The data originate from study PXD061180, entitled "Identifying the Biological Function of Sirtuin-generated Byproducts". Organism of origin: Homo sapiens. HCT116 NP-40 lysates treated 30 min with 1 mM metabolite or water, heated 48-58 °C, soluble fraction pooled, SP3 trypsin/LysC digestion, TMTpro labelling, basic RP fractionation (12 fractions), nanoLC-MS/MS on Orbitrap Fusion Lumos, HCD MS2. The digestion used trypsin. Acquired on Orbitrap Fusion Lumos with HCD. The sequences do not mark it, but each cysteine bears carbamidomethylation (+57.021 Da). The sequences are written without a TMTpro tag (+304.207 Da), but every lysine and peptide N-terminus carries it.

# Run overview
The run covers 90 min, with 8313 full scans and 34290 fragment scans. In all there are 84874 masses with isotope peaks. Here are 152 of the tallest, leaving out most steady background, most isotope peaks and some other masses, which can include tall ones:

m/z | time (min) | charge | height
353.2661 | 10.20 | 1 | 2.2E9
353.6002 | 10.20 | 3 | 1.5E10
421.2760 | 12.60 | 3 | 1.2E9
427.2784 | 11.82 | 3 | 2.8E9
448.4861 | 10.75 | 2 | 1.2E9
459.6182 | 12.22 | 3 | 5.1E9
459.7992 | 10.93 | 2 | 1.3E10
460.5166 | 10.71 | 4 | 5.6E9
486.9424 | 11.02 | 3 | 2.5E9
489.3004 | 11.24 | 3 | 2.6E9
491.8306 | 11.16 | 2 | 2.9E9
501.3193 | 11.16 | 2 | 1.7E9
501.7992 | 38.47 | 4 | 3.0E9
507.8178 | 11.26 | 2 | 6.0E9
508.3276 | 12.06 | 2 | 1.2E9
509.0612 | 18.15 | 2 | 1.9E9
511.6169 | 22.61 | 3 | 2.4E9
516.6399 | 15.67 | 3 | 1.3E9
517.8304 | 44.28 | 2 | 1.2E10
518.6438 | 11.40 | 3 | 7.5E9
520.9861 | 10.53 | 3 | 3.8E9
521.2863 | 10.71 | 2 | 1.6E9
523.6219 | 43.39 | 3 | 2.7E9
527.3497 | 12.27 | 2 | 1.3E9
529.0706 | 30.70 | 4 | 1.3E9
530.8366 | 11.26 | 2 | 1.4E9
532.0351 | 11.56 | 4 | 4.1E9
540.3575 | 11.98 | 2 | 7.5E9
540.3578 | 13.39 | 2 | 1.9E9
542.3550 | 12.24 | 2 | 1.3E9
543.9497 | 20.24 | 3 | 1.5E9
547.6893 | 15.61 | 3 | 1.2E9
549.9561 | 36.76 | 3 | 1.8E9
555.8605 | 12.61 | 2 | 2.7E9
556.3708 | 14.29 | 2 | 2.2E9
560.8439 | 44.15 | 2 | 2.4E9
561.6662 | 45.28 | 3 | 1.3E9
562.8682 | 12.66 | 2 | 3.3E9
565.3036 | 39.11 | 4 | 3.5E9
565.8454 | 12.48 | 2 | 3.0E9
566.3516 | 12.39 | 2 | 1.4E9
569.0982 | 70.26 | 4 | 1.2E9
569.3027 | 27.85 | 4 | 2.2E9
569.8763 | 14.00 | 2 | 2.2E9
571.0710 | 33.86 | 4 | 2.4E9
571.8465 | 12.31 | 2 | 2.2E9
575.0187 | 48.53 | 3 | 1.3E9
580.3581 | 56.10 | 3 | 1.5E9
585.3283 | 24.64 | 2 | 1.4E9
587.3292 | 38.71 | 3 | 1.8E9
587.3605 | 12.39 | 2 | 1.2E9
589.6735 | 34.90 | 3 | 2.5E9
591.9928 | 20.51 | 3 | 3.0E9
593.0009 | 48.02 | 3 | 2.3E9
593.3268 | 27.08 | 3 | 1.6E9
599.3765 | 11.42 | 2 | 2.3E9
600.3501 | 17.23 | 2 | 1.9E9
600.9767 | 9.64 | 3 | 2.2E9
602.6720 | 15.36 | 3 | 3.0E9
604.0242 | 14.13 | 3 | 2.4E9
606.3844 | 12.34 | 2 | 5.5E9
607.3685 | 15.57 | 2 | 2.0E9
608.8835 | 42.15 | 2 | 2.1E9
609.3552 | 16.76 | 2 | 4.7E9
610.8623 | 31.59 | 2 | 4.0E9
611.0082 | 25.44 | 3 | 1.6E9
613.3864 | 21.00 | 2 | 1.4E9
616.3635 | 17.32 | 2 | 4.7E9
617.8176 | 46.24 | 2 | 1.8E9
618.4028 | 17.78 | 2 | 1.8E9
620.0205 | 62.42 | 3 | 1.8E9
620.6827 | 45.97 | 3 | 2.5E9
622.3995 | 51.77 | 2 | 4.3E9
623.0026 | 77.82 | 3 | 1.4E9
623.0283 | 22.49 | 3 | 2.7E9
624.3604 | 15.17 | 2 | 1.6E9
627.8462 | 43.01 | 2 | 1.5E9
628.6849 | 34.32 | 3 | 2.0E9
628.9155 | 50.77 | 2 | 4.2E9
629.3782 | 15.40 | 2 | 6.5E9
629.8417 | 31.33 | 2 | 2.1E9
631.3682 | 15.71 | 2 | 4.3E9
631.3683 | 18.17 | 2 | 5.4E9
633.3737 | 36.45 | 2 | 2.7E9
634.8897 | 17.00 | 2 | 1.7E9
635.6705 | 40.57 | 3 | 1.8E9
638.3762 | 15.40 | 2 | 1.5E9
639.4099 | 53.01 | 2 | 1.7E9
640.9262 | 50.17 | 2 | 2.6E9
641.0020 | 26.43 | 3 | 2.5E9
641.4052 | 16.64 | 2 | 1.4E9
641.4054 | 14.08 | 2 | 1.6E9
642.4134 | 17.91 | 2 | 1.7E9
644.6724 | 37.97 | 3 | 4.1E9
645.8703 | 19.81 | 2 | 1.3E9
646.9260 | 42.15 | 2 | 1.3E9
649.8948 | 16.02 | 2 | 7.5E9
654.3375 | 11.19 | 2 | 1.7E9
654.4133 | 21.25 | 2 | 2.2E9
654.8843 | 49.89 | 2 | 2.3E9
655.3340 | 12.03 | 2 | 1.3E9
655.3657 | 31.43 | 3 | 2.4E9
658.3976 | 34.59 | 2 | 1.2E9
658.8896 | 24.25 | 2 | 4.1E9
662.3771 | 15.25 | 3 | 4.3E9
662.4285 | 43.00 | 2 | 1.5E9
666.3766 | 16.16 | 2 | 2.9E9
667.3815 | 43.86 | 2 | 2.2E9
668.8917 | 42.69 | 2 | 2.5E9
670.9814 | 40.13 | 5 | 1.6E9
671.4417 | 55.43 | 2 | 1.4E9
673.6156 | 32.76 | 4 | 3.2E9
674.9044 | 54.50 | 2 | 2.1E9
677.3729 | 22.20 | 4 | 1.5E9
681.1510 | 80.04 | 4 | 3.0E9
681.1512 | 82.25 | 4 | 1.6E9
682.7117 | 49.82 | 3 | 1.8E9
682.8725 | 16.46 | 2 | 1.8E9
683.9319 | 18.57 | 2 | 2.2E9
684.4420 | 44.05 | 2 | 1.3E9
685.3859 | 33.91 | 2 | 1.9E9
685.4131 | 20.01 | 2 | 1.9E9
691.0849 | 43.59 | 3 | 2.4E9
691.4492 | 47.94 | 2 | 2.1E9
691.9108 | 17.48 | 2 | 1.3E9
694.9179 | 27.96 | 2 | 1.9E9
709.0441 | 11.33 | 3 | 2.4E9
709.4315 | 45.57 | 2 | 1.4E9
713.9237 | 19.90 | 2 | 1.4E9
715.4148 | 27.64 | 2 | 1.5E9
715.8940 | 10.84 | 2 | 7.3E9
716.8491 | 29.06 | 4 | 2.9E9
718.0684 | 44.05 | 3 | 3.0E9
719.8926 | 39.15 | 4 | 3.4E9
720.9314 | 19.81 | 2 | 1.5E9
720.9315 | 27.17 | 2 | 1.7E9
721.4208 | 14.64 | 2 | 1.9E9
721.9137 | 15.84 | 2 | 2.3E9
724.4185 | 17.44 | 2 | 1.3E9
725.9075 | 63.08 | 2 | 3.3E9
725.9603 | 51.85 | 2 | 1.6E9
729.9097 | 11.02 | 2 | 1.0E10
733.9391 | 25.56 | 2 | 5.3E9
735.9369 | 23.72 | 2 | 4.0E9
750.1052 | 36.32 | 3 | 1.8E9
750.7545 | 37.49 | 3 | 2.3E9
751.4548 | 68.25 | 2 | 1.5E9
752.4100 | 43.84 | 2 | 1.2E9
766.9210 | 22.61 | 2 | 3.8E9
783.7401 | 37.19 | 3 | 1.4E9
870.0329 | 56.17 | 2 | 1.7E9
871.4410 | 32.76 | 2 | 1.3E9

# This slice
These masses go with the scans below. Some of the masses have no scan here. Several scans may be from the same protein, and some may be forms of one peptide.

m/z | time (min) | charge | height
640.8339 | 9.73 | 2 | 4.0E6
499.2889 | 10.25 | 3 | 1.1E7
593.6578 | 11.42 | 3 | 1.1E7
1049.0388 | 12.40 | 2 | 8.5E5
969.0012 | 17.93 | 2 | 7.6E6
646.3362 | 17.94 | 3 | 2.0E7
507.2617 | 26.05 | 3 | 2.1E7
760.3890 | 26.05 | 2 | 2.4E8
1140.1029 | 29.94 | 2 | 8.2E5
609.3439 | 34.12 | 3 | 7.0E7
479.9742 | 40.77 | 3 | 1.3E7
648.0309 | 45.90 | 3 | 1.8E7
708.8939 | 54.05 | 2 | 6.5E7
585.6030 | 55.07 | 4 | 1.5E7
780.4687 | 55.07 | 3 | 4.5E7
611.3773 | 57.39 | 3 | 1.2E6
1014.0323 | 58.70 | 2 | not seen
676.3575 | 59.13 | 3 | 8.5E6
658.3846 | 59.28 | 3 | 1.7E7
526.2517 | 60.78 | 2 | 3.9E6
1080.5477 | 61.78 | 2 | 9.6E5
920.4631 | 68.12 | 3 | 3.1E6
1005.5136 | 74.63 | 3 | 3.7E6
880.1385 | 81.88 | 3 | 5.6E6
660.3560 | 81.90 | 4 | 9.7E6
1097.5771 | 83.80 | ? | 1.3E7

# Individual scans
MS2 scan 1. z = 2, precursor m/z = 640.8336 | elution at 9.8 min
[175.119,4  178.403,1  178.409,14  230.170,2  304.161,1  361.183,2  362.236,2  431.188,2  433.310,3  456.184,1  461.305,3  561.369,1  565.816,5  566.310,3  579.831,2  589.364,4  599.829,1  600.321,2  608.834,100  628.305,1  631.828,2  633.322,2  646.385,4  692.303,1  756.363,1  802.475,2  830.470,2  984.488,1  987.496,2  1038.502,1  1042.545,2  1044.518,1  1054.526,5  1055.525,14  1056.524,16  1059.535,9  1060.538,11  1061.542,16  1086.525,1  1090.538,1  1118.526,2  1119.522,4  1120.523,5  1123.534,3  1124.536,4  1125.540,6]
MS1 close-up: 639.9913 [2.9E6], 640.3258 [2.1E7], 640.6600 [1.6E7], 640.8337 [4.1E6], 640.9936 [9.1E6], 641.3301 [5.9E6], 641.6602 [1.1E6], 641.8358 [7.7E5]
Match: GVQGPSM[Oxidation]ER
Confidence: 90%
Other candidates: none in contention
Source protein: a variant or close relative of Kunitz-type protease inhibitor 1 (SPINT1, O43278)
Peak annotations:
  175.119 y1
  304.161 y2
  692.303 y6
  362.236 b1
  461.305 b2
  589.364 b3
  646.385 b4
  830.470 b6
  628.305 y6-CH4SO
  756.363 y7-CH4SO
  1042.545 b8-CH4SO
  433.310 a2
  561.369 a3
  802.475 a6
  608.834 precursor-CH4SO^2
  631.828 precursor-H2O^2

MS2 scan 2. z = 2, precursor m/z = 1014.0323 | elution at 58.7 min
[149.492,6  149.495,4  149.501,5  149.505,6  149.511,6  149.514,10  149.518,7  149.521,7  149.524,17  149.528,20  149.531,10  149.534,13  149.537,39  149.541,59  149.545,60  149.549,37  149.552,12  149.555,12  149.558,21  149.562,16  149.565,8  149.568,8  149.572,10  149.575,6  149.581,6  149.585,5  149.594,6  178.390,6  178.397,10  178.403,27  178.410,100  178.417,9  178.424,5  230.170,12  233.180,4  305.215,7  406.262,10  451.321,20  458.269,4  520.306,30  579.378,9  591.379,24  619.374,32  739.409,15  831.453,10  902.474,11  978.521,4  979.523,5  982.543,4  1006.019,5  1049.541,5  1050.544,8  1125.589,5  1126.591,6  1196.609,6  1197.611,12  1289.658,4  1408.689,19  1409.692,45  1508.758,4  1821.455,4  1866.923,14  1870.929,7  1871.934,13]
Match: TNVPDFFYCQK
Confidence: 99%
Other candidates: none in contention
Source protein: PHD finger protein 23 (PHF23, Q9BUL5)
Peak annotations:
  451.321 y1
  579.378 y2
  739.409 y3
  902.474 y4
  1049.541 y5
  1196.609 y6
  1408.689 y8
  406.262 b1
  520.306 b2
  619.374 b3
  831.453 b5
  978.521 b6
  1125.589 b7
  591.379 a3
  305.215 tag ion
  979.523 b6+i
  1126.591 b7+i

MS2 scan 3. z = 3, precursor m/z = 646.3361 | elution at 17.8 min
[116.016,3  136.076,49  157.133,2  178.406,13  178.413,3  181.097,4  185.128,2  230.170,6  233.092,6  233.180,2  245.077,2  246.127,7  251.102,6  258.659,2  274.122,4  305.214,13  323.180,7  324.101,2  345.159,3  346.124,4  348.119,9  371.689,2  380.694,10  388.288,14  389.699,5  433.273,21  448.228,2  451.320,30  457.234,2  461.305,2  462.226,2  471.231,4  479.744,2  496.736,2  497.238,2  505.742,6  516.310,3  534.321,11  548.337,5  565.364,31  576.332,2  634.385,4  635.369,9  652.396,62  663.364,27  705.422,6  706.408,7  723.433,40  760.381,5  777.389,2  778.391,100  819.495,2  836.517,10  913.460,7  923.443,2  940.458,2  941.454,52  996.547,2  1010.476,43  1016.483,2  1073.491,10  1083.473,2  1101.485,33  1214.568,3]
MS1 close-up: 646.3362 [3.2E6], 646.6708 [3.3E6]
Match: QTEDYCLASNK
Confidence: 99%
Other candidates: none in contention
Source protein: Kunitz-type protease inhibitor 1 (SPINT1, O43278)
Peak annotations:
  451.320 y1
  565.364 y2
  652.396 y3
  723.433 y4
  836.517 y5
  996.547 y6
  433.273 b1
  534.321 b2
  663.364 b3
  778.391 b4
  941.454 b5
  1101.485 b6
  1214.568 b7
  548.337 y2-NH3
  634.385 y3-H2O
  705.422 y4-H2O
  706.408 y4-NH3
  819.495 y5-NH3
  516.310 b2-H2O
  760.381 b4-H2O
  923.443 b5-H2O
  1083.473 b6-H2O
  635.369 a3
  913.460 a5
  1073.491 a6
  157.133 internal LA-CO
  185.128 internal LA
  245.077 internal ED
  246.127 internal CL-CO
  274.122 internal CL
  324.101 internal YC
  345.159 internal CLA
  346.124 internal TED
  136.076 imm. Y
  305.214 tag ion

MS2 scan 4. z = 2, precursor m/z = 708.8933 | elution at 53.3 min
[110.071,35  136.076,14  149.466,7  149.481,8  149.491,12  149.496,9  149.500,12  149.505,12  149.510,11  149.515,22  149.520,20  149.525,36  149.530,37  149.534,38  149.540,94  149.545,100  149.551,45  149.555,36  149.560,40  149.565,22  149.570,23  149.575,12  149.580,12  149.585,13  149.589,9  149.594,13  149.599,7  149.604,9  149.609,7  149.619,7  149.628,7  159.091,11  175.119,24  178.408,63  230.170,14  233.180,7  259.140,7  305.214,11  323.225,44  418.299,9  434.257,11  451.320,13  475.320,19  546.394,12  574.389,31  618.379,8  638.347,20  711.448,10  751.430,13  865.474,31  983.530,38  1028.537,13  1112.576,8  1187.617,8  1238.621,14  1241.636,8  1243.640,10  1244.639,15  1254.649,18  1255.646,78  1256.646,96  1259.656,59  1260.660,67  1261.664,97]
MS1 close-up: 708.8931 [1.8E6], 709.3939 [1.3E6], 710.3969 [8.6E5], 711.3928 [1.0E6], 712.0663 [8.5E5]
Match: EGFINYLTR
Confidence: 90%
Other candidates: none in contention
Source protein: Kunitz-type protease inhibitor 1 (SPINT1, O43278)
Peak annotations:
  175.119 y1
  983.530 y8
  434.257 b1
  638.347 b3
  751.430 b4
  865.474 b5
  1028.537 b6
  259.140 y2-NH3
  136.076 imm. Y
  305.214 tag ion

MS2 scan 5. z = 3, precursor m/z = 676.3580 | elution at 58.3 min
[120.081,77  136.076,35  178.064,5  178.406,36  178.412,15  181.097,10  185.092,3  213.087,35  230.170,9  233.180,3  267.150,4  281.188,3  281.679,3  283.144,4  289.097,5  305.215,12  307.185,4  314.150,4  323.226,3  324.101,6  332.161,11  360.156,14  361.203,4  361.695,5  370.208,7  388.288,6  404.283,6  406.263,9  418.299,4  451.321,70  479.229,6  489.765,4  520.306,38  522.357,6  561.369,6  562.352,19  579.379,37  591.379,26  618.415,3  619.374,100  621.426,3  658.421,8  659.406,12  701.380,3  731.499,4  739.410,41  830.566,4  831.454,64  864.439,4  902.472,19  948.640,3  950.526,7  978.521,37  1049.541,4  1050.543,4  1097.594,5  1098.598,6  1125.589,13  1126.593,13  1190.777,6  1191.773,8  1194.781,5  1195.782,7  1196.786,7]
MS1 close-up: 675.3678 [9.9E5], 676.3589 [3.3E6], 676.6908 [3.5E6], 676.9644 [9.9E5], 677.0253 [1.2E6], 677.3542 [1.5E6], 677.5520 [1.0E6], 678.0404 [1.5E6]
Same neutral mass as scan 2, at another charge and at about the same time. Recurring here: that scan's b5, b6, b7, y1, y2, y3, y4 and y5.
Match: TNVPDFFYCQK
Confidence: 99%
Other candidates: none in contention
Source protein: PHD finger protein 23 (PHF23, Q9BUL5)
Peak annotations:
  451.321 y1
  579.379 y2
  739.410 y3
  370.208 y3^2
  902.472 y4
  1049.541 y5
  406.263 b1
  520.306 b2
  619.374 b3
  831.454 b5
  978.521 b6
  1125.589 b7
  561.369 y2-H2O
  562.352 y2-NH3
  281.679 y2-NH3^2
  361.695 y3-NH3^2
  591.379 a3
  950.526 a6
  1097.594 a7
  185.092 internal PD-CO
  213.087 internal PD
  289.097 internal CQ
  324.101 internal YC
  360.156 internal PDF
  120.081 imm. F
  136.076 imm. Y
  305.215 tag ion
  1050.543 y5+i
  1098.598 a7+i
  1126.593 b7+i

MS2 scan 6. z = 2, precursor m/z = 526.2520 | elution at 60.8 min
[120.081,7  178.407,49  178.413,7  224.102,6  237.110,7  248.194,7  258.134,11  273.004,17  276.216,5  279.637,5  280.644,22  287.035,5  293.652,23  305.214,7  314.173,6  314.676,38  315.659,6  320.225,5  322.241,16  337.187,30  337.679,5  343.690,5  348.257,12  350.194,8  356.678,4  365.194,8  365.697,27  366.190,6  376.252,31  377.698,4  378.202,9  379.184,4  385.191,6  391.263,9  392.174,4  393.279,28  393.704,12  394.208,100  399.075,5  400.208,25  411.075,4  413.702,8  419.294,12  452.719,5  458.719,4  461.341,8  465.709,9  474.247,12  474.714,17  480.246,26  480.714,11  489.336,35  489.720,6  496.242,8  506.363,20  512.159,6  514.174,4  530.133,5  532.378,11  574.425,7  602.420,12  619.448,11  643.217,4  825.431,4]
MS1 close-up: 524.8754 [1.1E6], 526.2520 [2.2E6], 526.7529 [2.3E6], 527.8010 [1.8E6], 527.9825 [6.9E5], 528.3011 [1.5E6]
Match: unidentified

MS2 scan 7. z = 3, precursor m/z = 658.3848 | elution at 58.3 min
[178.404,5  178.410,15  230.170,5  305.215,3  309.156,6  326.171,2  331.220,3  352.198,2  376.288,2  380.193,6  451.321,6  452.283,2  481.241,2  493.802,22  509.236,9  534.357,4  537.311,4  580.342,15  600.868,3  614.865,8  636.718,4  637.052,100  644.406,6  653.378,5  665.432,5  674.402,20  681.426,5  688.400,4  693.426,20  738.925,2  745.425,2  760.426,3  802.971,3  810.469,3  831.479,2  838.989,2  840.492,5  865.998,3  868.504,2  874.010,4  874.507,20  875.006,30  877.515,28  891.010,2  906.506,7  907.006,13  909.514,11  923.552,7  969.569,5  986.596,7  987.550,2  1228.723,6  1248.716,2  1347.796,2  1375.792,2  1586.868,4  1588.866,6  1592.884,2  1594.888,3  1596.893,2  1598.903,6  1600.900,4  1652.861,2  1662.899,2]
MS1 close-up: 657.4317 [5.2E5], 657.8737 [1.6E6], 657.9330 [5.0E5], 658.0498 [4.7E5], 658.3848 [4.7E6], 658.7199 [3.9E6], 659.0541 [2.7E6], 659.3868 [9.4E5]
Match: SLRPLDIEFM[Oxidation]K
Confidence: 50%
Other candidates: SLRPLDLEFM[Oxidation]K, probability 10%; another sequence or form, probability 40%
Source protein: Septin-9 (SEPTIN9, Q9UHD8) (or a close relative), if the peptide is right
Peak annotations (top candidate):
  451.321 y1
  745.425 y3
  987.550 y5
  331.220 b3^2
  986.596 b6
  493.802 b6^2
  1228.723 b8
  614.865 b8^2
  1375.792 b9
  688.400 b9^2
  534.357 y2-CH4SO
  580.342 y2-H2O
  681.426 y3-CH4SO
  810.469 y4-CH4SO
  923.552 y5-CH4SO
  1248.716 y8-CH4SO
  644.406 b3-NH3
  969.569 b6-NH3
  1347.796 a9
  637.052 precursor-CH4SO^3
  305.215 tag ion

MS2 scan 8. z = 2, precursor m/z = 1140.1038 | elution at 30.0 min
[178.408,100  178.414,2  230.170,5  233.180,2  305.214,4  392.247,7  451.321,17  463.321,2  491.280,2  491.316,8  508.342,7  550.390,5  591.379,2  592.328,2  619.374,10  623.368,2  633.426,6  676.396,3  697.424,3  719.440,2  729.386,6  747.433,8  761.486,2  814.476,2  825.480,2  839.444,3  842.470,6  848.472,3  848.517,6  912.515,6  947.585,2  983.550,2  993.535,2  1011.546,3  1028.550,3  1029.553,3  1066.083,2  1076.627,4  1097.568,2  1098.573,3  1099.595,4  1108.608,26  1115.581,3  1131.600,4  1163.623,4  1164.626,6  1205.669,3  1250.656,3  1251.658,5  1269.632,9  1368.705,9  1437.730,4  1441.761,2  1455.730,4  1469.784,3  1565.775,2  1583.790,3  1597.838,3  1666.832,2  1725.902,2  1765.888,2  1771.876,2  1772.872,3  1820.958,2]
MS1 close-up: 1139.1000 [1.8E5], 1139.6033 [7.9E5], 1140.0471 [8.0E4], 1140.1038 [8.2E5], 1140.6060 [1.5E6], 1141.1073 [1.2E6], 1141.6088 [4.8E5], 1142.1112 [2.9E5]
Match: GETHLWSPQVSEDGK at M+1
Confidence: 99%
Other candidates: none in contention
Source protein: Isoform 2 of PDZ and LIM domain protein 3 (PDLIM3, Q53GG5-2) (or a close relative)
Peak annotations:
  451.321 y1
  508.342 y2
  623.368 y3
  839.444 y5
  1163.623 y8
  1250.656 y9
  491.280 b2
  592.328 b3
  729.386 b4
  842.470 b5
  1028.550 b6
  1115.581 b7
  491.316 y2-NH3
  1097.568 b7-H2O
  814.476 a5
  305.214 tag ion
  1029.553 b6+i
  1098.573 b7-H2O+i
  1164.626 y8+i
  1251.658 y9+i

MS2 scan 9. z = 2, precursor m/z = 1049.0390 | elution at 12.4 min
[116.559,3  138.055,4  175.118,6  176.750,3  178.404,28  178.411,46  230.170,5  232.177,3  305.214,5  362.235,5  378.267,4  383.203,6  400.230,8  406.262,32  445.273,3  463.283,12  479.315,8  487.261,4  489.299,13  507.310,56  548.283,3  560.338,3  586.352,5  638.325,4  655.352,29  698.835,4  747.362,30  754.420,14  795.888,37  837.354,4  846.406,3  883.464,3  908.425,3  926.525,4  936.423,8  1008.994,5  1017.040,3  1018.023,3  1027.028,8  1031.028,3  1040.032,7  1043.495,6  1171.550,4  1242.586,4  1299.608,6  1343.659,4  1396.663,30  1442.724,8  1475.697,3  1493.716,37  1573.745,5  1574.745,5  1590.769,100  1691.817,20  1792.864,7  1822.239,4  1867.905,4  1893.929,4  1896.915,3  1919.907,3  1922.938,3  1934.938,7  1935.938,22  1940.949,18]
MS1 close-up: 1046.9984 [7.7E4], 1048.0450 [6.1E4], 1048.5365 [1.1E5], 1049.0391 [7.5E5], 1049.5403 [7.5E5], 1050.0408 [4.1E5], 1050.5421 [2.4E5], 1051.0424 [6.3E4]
Match: TTPPPGAQCEVPASPQR
Confidence: 99%
Other candidates: none in contention
Source protein: Polyadenylate-binding protein-interacting protein 1 (PAIP1, Q9H074)
Peak annotations:
  175.118 y1
  400.230 y3
  487.261 y4
  655.352 y6
  754.420 y7
  883.464 y8
  1043.495 y9
  1171.550 y10
  1242.586 y11
  1299.608 y12
  1396.663 y13
  698.835 y13^2
  1493.716 y14
  747.362 y14^2
  1590.769 y15
  795.888 y15^2
  1691.817 y16
  846.406 y16^2
  406.262 b1
  507.310 b2
  926.525 b7
  1343.659 b10
  1442.724 b11
  383.203 y3-NH3
  638.325 y6-NH3
  1475.697 y14-H2O
  1573.745 y15-NH3
  489.299 b2-H2O
  586.352 b3-H2O
  378.267 a1
  479.315 a2
  1040.032 precursor-H2O^2
  548.283 internal PPPGAQ
  305.214 tag ion
  1574.745 y15-NH3+i

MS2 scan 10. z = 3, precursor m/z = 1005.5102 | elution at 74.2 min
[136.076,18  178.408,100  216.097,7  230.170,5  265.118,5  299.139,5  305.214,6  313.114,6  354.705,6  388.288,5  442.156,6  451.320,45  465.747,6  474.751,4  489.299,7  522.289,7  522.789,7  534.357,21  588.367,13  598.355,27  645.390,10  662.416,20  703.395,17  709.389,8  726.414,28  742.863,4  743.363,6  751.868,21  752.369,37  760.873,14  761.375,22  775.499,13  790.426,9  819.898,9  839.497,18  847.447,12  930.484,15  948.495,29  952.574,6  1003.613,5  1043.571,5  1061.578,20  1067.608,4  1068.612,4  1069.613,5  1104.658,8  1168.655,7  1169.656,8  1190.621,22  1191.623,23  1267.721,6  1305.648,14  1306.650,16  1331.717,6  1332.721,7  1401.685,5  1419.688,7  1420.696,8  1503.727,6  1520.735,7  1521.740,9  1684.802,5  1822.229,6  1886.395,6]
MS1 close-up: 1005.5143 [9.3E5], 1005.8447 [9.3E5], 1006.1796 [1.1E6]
Match: PSVDSGTLEDNTYYTDLLQM[Oxidation]K
Confidence: 99%
Other candidates: none in contention
Source protein: Protein Spindly (SPDL1, Q96EA4)
Peak annotations:
  451.320 y1
  598.355 y2
  726.414 y3
  839.497 y4
  952.574 y5
  1067.608 y6
  1168.655 y7
  1331.717 y8
  489.299 b2
  588.367 b3
  703.395 b4
  790.426 b5
  847.447 b6
  948.495 b7
  1061.578 b8
  1190.621 b9
  1305.648 b10
  1419.688 b11
  1520.735 b12
  534.357 y2-CH4SO
  662.416 y3-CH4SO
  709.389 y3-NH3
  775.499 y4-CH4SO
  1003.613 y6-CH4SO
  1104.658 y7-CH4SO
  1267.721 y8-CH4SO
  930.484 b7-H2O
  1043.571 b8-H2O
  1401.685 b11-H2O
  216.097 internal NT
  265.118 internal TY
  136.076 imm. Y
  305.214 tag ion
  1068.612 y6+i
  1069.613 y6+2i
  1169.656 y7+i
  1191.623 b9+i
  1306.650 b10+i
  1332.721 y8+i
  1420.696 b11+i
  1521.740 b12+i

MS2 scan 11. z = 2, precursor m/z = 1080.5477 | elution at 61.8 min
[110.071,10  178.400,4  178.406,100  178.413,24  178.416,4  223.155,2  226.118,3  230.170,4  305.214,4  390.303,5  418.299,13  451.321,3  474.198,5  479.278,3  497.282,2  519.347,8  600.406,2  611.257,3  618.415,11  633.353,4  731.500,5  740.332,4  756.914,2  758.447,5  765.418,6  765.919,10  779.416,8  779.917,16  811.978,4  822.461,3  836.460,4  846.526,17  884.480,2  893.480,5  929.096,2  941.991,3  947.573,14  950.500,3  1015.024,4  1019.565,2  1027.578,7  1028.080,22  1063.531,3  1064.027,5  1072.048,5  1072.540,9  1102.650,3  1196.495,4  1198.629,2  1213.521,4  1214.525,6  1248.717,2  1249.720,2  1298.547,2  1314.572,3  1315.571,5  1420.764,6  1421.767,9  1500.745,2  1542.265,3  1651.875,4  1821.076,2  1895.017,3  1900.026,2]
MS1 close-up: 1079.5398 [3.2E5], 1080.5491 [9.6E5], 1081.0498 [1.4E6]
Match: LTVIDTPGFGDHINNEN
Confidence: 99%
Other candidates: none in contention
Source protein: Septin-9 (SEPTIN9, Q9UHD8)
Peak annotations:
  740.332 y6
  1213.521 y11
  1314.572 y12
  418.299 b1
  519.347 b2
  618.415 b3
  731.500 b4
  846.526 b5
  947.573 b6
  1248.717 b9
  1420.764 b11
  779.416 b12^2
  1196.495 y11-NH3
  600.406 b3-H2O
  390.303 a1
  474.198 internal PGFGD
  611.257 internal PGFGDH
  110.071 imm. H
  305.214 tag ion
  1214.525 y11+i
  1249.720 b9+i
  1421.767 b11+i

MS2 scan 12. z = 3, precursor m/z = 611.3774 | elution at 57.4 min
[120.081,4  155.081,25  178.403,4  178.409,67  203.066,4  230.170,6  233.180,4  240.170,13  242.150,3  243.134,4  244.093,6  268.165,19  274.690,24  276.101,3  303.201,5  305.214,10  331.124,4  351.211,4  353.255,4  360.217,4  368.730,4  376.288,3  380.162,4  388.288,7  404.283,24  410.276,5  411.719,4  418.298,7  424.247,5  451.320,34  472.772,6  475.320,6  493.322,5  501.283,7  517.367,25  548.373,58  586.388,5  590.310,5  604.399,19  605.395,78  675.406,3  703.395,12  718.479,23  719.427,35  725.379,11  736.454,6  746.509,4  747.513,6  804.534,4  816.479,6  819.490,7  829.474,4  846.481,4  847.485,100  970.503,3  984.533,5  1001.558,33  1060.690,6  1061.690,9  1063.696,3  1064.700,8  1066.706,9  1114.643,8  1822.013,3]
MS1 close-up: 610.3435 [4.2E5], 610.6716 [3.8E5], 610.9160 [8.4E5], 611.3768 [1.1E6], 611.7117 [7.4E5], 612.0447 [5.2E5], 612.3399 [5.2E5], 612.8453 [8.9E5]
Match: VLSDQPGLLGPK
Confidence: 99%
Other candidates: none in contention
Source protein: Nck-associated protein 1 (NCKAP1, Q9Y2A7)
Peak annotations:
  451.320 y1
  548.373 y2
  274.690 y2^2
  605.395 y3
  303.201 y3^2
  718.479 y4
  493.322 y7^2
  404.283 b1
  517.367 b2
  604.399 b3
  719.427 b4
  847.485 b5
  1001.558 b7
  1114.643 b8
  586.388 b3-H2O
  829.474 b5-H2O
  984.533 b7-NH3
  376.288 a1
  819.490 a5
  155.081 internal PG
  203.066 internal SD
  244.093 internal DQ
  268.165 internal PGL
  331.124 internal SDQ
  305.214 tag ion

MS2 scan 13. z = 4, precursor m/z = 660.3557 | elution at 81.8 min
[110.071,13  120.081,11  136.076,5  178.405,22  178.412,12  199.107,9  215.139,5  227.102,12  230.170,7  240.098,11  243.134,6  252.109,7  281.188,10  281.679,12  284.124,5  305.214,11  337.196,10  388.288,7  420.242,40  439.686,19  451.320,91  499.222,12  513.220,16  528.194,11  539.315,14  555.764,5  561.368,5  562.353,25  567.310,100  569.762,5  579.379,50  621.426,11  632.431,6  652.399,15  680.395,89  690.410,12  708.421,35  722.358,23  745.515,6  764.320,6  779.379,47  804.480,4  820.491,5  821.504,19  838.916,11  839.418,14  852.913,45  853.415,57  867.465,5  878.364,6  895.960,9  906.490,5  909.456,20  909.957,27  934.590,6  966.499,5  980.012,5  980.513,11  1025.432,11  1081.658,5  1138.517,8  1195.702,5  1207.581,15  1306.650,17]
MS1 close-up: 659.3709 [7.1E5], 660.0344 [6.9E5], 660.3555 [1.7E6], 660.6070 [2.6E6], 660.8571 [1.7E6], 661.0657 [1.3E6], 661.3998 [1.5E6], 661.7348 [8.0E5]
Match: DFLPEGEDVHNFLLEQK
Confidence: 99%
Other candidates: none in contention
Source protein: Eukaryotic translation initiation factor 4 gamma 3 (EIF4G3, O43432)
Peak annotations:
  451.320 y1
  579.379 y2
  708.421 y3
  821.504 y4
  934.590 y5
  1081.658 y6
  1195.702 y7
  980.012 y14^2
  420.242 b1
  567.310 b2
  680.395 b3
  906.490 b5
  1207.581 b8
  1306.650 b9
  722.358 b10^2
  779.379 b11^2
  852.913 b12^2
  909.456 b13^2
  561.368 y2-H2O
  562.353 y2-NH3
  281.679 y2-NH3^2
  690.410 y3-H2O
  804.480 y4-NH3
  539.315 a2
  652.399 a3
  199.107 internal PE-CO
  215.139 internal LE-CO
  227.102 internal PE
  243.134 internal LE
  252.109 internal HN
  284.124 internal PEG
  528.194 internal PEGED
  110.071 imm. H
  120.081 imm. F
  305.214 tag ion
  853.415 b12^2+i
  909.957 b13^2+i
  980.513 y14^2+i

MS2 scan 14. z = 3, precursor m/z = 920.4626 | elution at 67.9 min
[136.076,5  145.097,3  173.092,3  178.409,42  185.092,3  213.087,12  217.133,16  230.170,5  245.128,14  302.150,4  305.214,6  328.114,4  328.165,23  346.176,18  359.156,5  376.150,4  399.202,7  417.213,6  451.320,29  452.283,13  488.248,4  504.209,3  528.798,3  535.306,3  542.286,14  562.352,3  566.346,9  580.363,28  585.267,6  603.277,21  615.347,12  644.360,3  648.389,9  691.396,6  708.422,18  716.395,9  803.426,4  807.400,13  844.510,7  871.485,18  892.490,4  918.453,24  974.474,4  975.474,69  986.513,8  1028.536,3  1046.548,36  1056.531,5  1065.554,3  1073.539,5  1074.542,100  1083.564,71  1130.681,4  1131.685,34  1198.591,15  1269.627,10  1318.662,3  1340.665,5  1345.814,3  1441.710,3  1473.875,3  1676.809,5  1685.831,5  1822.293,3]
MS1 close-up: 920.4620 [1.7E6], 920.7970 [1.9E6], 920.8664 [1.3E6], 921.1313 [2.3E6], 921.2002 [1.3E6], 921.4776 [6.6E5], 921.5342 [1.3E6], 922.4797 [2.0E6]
Match: FYTSDGVPFTAADPDYQEK
Confidence: 99%
Other candidates: none in contention
Source protein: Polyadenylate-binding protein-interacting protein 1 (PAIP1, Q9H074)
Peak annotations:
  451.320 y1
  580.363 y2
  708.422 y3
  871.485 y4
  986.513 y5
  1083.564 y6
  542.286 y6^2
  1198.591 y7
  1269.627 y8
  1340.665 y9
  1441.710 y10
  1685.831 y12
  452.283 b1
  615.347 b2
  716.395 b3
  803.426 b4
  918.453 b5
  975.474 b6
  1074.542 b7
  1318.662 b9
  1676.809 b13
  562.352 y2-H2O
  691.396 y3-NH3
  1065.554 y6-H2O
  1056.531 b7-H2O
  1046.548 a7
  145.097 internal TA-CO
  173.092 internal TA
  185.092 internal DP-CO
  213.087 internal DP
  217.133 internal PF-CO
  245.128 internal PF
  328.114 internal DPD
  328.165 internal PFT-H2O
  346.176 internal PFT
  359.156 internal SDGV
  376.150 internal PDY
  417.213 internal PFTA
  488.248 internal PFTAA
  504.209 internal PDYQ
  603.277 internal PFTAAD
  136.076 imm. Y
  305.214 tag ion

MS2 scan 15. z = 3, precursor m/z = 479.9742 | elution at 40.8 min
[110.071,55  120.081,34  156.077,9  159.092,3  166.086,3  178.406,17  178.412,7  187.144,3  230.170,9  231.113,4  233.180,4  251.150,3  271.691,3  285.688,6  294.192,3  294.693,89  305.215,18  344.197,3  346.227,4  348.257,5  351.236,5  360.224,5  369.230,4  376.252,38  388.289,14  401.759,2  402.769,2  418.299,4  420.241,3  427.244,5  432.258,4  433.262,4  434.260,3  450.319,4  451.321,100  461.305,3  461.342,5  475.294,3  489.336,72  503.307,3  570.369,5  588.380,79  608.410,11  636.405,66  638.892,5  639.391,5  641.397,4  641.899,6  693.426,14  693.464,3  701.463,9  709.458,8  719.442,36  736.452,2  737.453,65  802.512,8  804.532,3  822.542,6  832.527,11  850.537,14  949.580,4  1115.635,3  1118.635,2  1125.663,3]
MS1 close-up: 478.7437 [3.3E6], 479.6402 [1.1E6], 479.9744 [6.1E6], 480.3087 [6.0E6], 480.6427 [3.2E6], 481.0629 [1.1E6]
Match: ALFTIHK
Confidence: 99%
Other candidates: none in contention
Source protein: Nck-associated protein 1 (NCKAP1, Q9Y2A7)
Peak annotations:
  451.321 y1
  588.380 y2
  294.693 y2^2
  701.463 y3
  351.236 y3^2
  802.512 y4
  401.759 y4^2
  949.580 y5
  475.294 y5^2
  376.252 b1
  489.336 b2
  636.405 b3
  737.453 b4
  850.537 b5
  570.369 y2-H2O
  719.442 b4-H2O
  832.527 b5-H2O
  348.257 a1
  461.342 a2
  608.410 a3
  709.458 a4
  822.542 a5
  251.150 internal IH
  110.071 imm. H
  120.081 imm. F
  305.215 tag ion

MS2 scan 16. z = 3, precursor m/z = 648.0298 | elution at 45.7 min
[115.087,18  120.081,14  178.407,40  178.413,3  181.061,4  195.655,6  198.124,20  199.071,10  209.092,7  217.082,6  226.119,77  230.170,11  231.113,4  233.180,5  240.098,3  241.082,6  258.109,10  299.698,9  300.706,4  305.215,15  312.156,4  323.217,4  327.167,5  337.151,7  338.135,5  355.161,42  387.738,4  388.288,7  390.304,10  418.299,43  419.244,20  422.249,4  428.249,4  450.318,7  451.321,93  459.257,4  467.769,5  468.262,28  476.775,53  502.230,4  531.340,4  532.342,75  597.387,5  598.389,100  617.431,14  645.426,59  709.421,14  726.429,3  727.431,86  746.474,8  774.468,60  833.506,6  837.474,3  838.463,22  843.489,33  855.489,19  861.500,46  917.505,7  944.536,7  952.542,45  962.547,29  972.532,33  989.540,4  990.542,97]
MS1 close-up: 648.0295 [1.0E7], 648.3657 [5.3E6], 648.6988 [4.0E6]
Match: INLESEPQEFK
Confidence: 99%
Other candidates: none in contention
Source protein: Isoform 2 of PDZ and LIM domain protein 3 (PDLIM3, Q53GG5-2) (or a close relative)
Peak annotations:
  451.321 y1
  598.389 y2
  299.698 y2^2
  727.431 y3
  855.489 y4
  428.249 y4^2
  952.542 y5
  476.775 y5^2
  418.299 b1
  532.342 b2
  645.426 b3
  774.468 b4
  861.500 b5
  990.542 b6
  709.421 y3-H2O
  837.474 y4-H2O
  838.463 y4-NH3
  419.244 y4-H2O^2
  467.769 y5-H2O^2
  468.262 y5-NH3^2
  843.489 b5-H2O
  972.532 b6-H2O
  390.304 a1
  617.431 a3
  746.474 a4
  833.506 a5
  962.547 a6
  198.124 internal PQ-CO
  199.071 internal ES-H2O
  217.082 internal ES
  226.119 internal PQ
  240.098 internal QE-H2O
  258.109 internal QE
  337.151 internal EPQ-H2O
  355.161 internal EPQ
  502.230 internal PQEF
  120.081 imm. F
  305.215 tag ion

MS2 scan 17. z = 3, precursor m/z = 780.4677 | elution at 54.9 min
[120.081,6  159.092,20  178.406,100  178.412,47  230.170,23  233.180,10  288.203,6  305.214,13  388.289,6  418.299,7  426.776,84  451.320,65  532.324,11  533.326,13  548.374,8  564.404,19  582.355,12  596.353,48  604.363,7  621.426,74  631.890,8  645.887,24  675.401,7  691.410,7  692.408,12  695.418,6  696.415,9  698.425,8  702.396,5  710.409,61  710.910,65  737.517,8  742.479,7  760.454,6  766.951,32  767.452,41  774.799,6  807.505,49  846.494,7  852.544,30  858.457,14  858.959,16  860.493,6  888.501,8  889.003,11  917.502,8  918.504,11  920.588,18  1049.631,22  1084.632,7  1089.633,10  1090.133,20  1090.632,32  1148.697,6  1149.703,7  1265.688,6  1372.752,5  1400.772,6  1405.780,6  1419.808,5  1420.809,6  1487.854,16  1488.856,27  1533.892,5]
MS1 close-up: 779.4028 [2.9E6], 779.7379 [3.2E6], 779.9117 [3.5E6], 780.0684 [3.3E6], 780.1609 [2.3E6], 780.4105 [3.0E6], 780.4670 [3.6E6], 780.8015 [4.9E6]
Match: KDPNQVELWGLK
Confidence: 99%
Other candidates: none in contention
Source protein: Kunitz-type protease inhibitor 1 (SPINT1, O43278)
Peak annotations:
  451.320 y1
  564.404 y2
  621.426 y3
  807.505 y4
  920.588 y5
  1049.631 y6
  1148.697 y7
  1487.854 y10
  737.517 b1
  852.544 b2
  426.776 b2^2
  532.324 b4^2
  596.353 b5^2
  645.887 b6^2
  1419.808 b7
  710.409 b7^2
  766.951 b8^2
  888.501 b10^2
  774.799 precursor-NH3^3
  159.092 imm. W
  305.214 tag ion
  710.910 b7^2+i
  767.452 b8^2+i
  889.003 b10^2+i
  1149.703 y7+i
  1420.809 b7+i
  1488.856 y10+i

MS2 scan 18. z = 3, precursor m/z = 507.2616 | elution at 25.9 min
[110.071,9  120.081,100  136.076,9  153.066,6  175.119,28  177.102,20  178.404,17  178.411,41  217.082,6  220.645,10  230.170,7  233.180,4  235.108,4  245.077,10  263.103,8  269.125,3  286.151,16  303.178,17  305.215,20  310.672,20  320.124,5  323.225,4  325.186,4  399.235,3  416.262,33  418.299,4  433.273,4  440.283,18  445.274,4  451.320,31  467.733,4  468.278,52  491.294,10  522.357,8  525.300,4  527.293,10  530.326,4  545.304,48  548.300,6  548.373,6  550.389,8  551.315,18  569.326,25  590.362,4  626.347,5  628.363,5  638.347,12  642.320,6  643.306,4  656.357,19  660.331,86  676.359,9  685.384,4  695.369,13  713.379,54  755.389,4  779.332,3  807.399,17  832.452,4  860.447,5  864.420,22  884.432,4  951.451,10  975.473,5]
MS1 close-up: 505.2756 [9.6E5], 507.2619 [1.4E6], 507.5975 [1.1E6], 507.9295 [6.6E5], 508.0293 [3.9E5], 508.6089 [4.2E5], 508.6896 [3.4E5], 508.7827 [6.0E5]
Match: YTSGFDELQR
Confidence: 99%
Other candidates: none in contention
Source protein: Kunitz-type protease inhibitor 1 (SPINT1, O43278)
Peak annotations:
  175.119 y1
  303.178 y2
  416.262 y3
  545.304 y4
  660.331 y5
  807.399 y6
  864.420 y7
  951.451 y8
  468.278 b1
  569.326 b2
  656.357 b3
  713.379 b4
  860.447 b5
  975.473 b6
  286.151 y2-NH3
  399.235 y3-NH3
  527.293 y4-H2O
  642.320 y5-H2O
  643.306 y5-NH3
  551.315 b2-H2O
  638.347 b3-H2O
  695.369 b4-H2O
  440.283 a1
  628.363 a3
  685.384 a4
  832.452 a5
  217.082 internal DE-CO
  235.108 internal FD-CO
  245.077 internal DE
  263.103 internal FD
  320.124 internal GFD
  120.081 imm. F
  136.076 imm. Y
  305.215 tag ion

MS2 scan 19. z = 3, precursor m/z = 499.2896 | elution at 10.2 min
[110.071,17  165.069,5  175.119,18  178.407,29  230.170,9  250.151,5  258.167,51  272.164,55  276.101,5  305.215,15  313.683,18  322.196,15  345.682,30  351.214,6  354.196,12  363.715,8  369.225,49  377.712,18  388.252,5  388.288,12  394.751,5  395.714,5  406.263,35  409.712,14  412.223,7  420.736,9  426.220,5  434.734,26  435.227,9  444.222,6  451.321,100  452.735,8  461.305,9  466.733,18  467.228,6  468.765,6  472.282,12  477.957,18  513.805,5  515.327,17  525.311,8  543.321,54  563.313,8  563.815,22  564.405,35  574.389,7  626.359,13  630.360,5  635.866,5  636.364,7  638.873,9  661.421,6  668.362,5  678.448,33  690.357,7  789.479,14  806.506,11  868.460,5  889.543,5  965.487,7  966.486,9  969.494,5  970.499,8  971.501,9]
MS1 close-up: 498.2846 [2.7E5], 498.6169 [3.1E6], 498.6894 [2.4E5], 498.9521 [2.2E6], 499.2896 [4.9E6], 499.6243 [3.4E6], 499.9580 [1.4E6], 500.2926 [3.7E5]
Match: THM[Oxidation]QNIK
Confidence: 99%
Other candidates: none in contention
Source protein: Septin-9 (SEPTIN9, Q9UHD8)
Peak annotations:
  451.321 y1
  564.405 y2
  678.448 y3
  806.506 y4
  406.263 b1
  543.321 b2
  272.164 b2^2
  690.357 b3
  345.682 b3^2
  409.712 b4^2
  466.733 b5^2
  661.421 y3-NH3
  789.479 y4-NH3
  889.543 y5-CH4SO
  468.765 y5-NH3^2
  525.311 b2-H2O
  626.359 b3-CH4SO
  868.460 b5-CH4SO
  515.327 a2
  477.957 precursor-CH4SO^3
  276.101 internal M[Oxidation]Q
  110.071 imm. H
  305.215 tag ion

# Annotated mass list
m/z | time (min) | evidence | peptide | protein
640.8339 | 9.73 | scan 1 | GVQGPSM[Oxidation]ER | a variant or close relative of SPINT1
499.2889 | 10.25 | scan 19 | THM[Oxidation]QNIK | SEPTIN9
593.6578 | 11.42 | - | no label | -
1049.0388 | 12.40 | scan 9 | TTPPPGAQCEVPASPQR | PAIP1
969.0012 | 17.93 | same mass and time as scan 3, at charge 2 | QTEDYCLASNK | SPINT1
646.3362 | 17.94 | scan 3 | QTEDYCLASNK | SPINT1
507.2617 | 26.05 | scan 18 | YTSGFDELQR | SPINT1
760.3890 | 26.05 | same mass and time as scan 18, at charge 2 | YTSGFDELQR | SPINT1
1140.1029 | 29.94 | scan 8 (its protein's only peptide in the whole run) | GETHLWSPQVSEDGK at M+1 | PDLIM3 (or a close relative) (rests on one peptide)
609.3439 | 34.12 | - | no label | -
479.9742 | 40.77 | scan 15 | ALFTIHK | NCKAP1
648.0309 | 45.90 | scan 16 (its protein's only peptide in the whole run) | INLESEPQEFK | PDLIM3 (or a close relative) (rests on one peptide)
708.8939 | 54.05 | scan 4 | EGFINYLTR | SPINT1
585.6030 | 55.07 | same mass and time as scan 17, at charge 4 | KDPNQVELWGLK | SPINT1
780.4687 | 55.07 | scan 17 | KDPNQVELWGLK | SPINT1
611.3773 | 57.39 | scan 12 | VLSDQPGLLGPK | NCKAP1
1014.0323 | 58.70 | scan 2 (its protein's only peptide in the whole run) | TNVPDFFYCQK | PHF23 (rests on one peptide)
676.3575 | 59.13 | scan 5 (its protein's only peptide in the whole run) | TNVPDFFYCQK | PHF23 (rests on one peptide)
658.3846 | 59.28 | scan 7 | SLRPLDIEFM[Oxidation]K (uncertain) | SEPTIN9 (or a close relative), if the peptide is right
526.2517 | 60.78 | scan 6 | no label | -
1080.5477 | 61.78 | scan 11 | LTVIDTPGFGDHINNEN | SEPTIN9
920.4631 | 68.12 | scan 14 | FYTSDGVPFTAADPDYQEK | PAIP1
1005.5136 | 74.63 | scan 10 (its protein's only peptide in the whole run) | PSVDSGTLEDNTYYTDLLQM[Oxidation]K | SPDL1 (rests on one peptide)
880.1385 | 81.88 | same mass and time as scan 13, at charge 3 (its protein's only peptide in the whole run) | DFLPEGEDVHNFLLEQK | EIF4G3 (rests on one peptide)
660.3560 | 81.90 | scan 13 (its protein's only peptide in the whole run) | DFLPEGEDVHNFLLEQK | EIF4G3 (rests on one peptide)
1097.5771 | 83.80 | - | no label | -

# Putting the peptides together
- Scans 1, 3, 4, 17 and 18: 5 peptides of Kunitz-type protease inhibitor 1 (SPINT1, O43278) or of its close relatives.
- Scans 8 and 16: 2 peptides of Isoform 2 of PDZ and LIM domain protein 3 (PDLIM3, Q53GG5-2). These scans cover residues 83-97 and 103-113 of its 316 residues. Each could also come from a close relative.
- Scans 9 and 14: 2 peptides of Polyadenylate-binding protein-interacting protein 1 (PAIP1, Q9H074). These scans cover residues 64-80 and 404-422 of its 479 residues.
- Scans 11 and 19: 2 peptides of Septin-9 (SEPTIN9, Q9UHD8). These scans cover residues 358-374 and 543-549 of its 586 residues. Scan 7 may belong here too.
- Scans 12 and 15: 2 peptides of Nck-associated protein 1 (NCKAP1, Q9Y2A7). These scans cover residues 356-367 and 1042-1048 of its 1128 residues.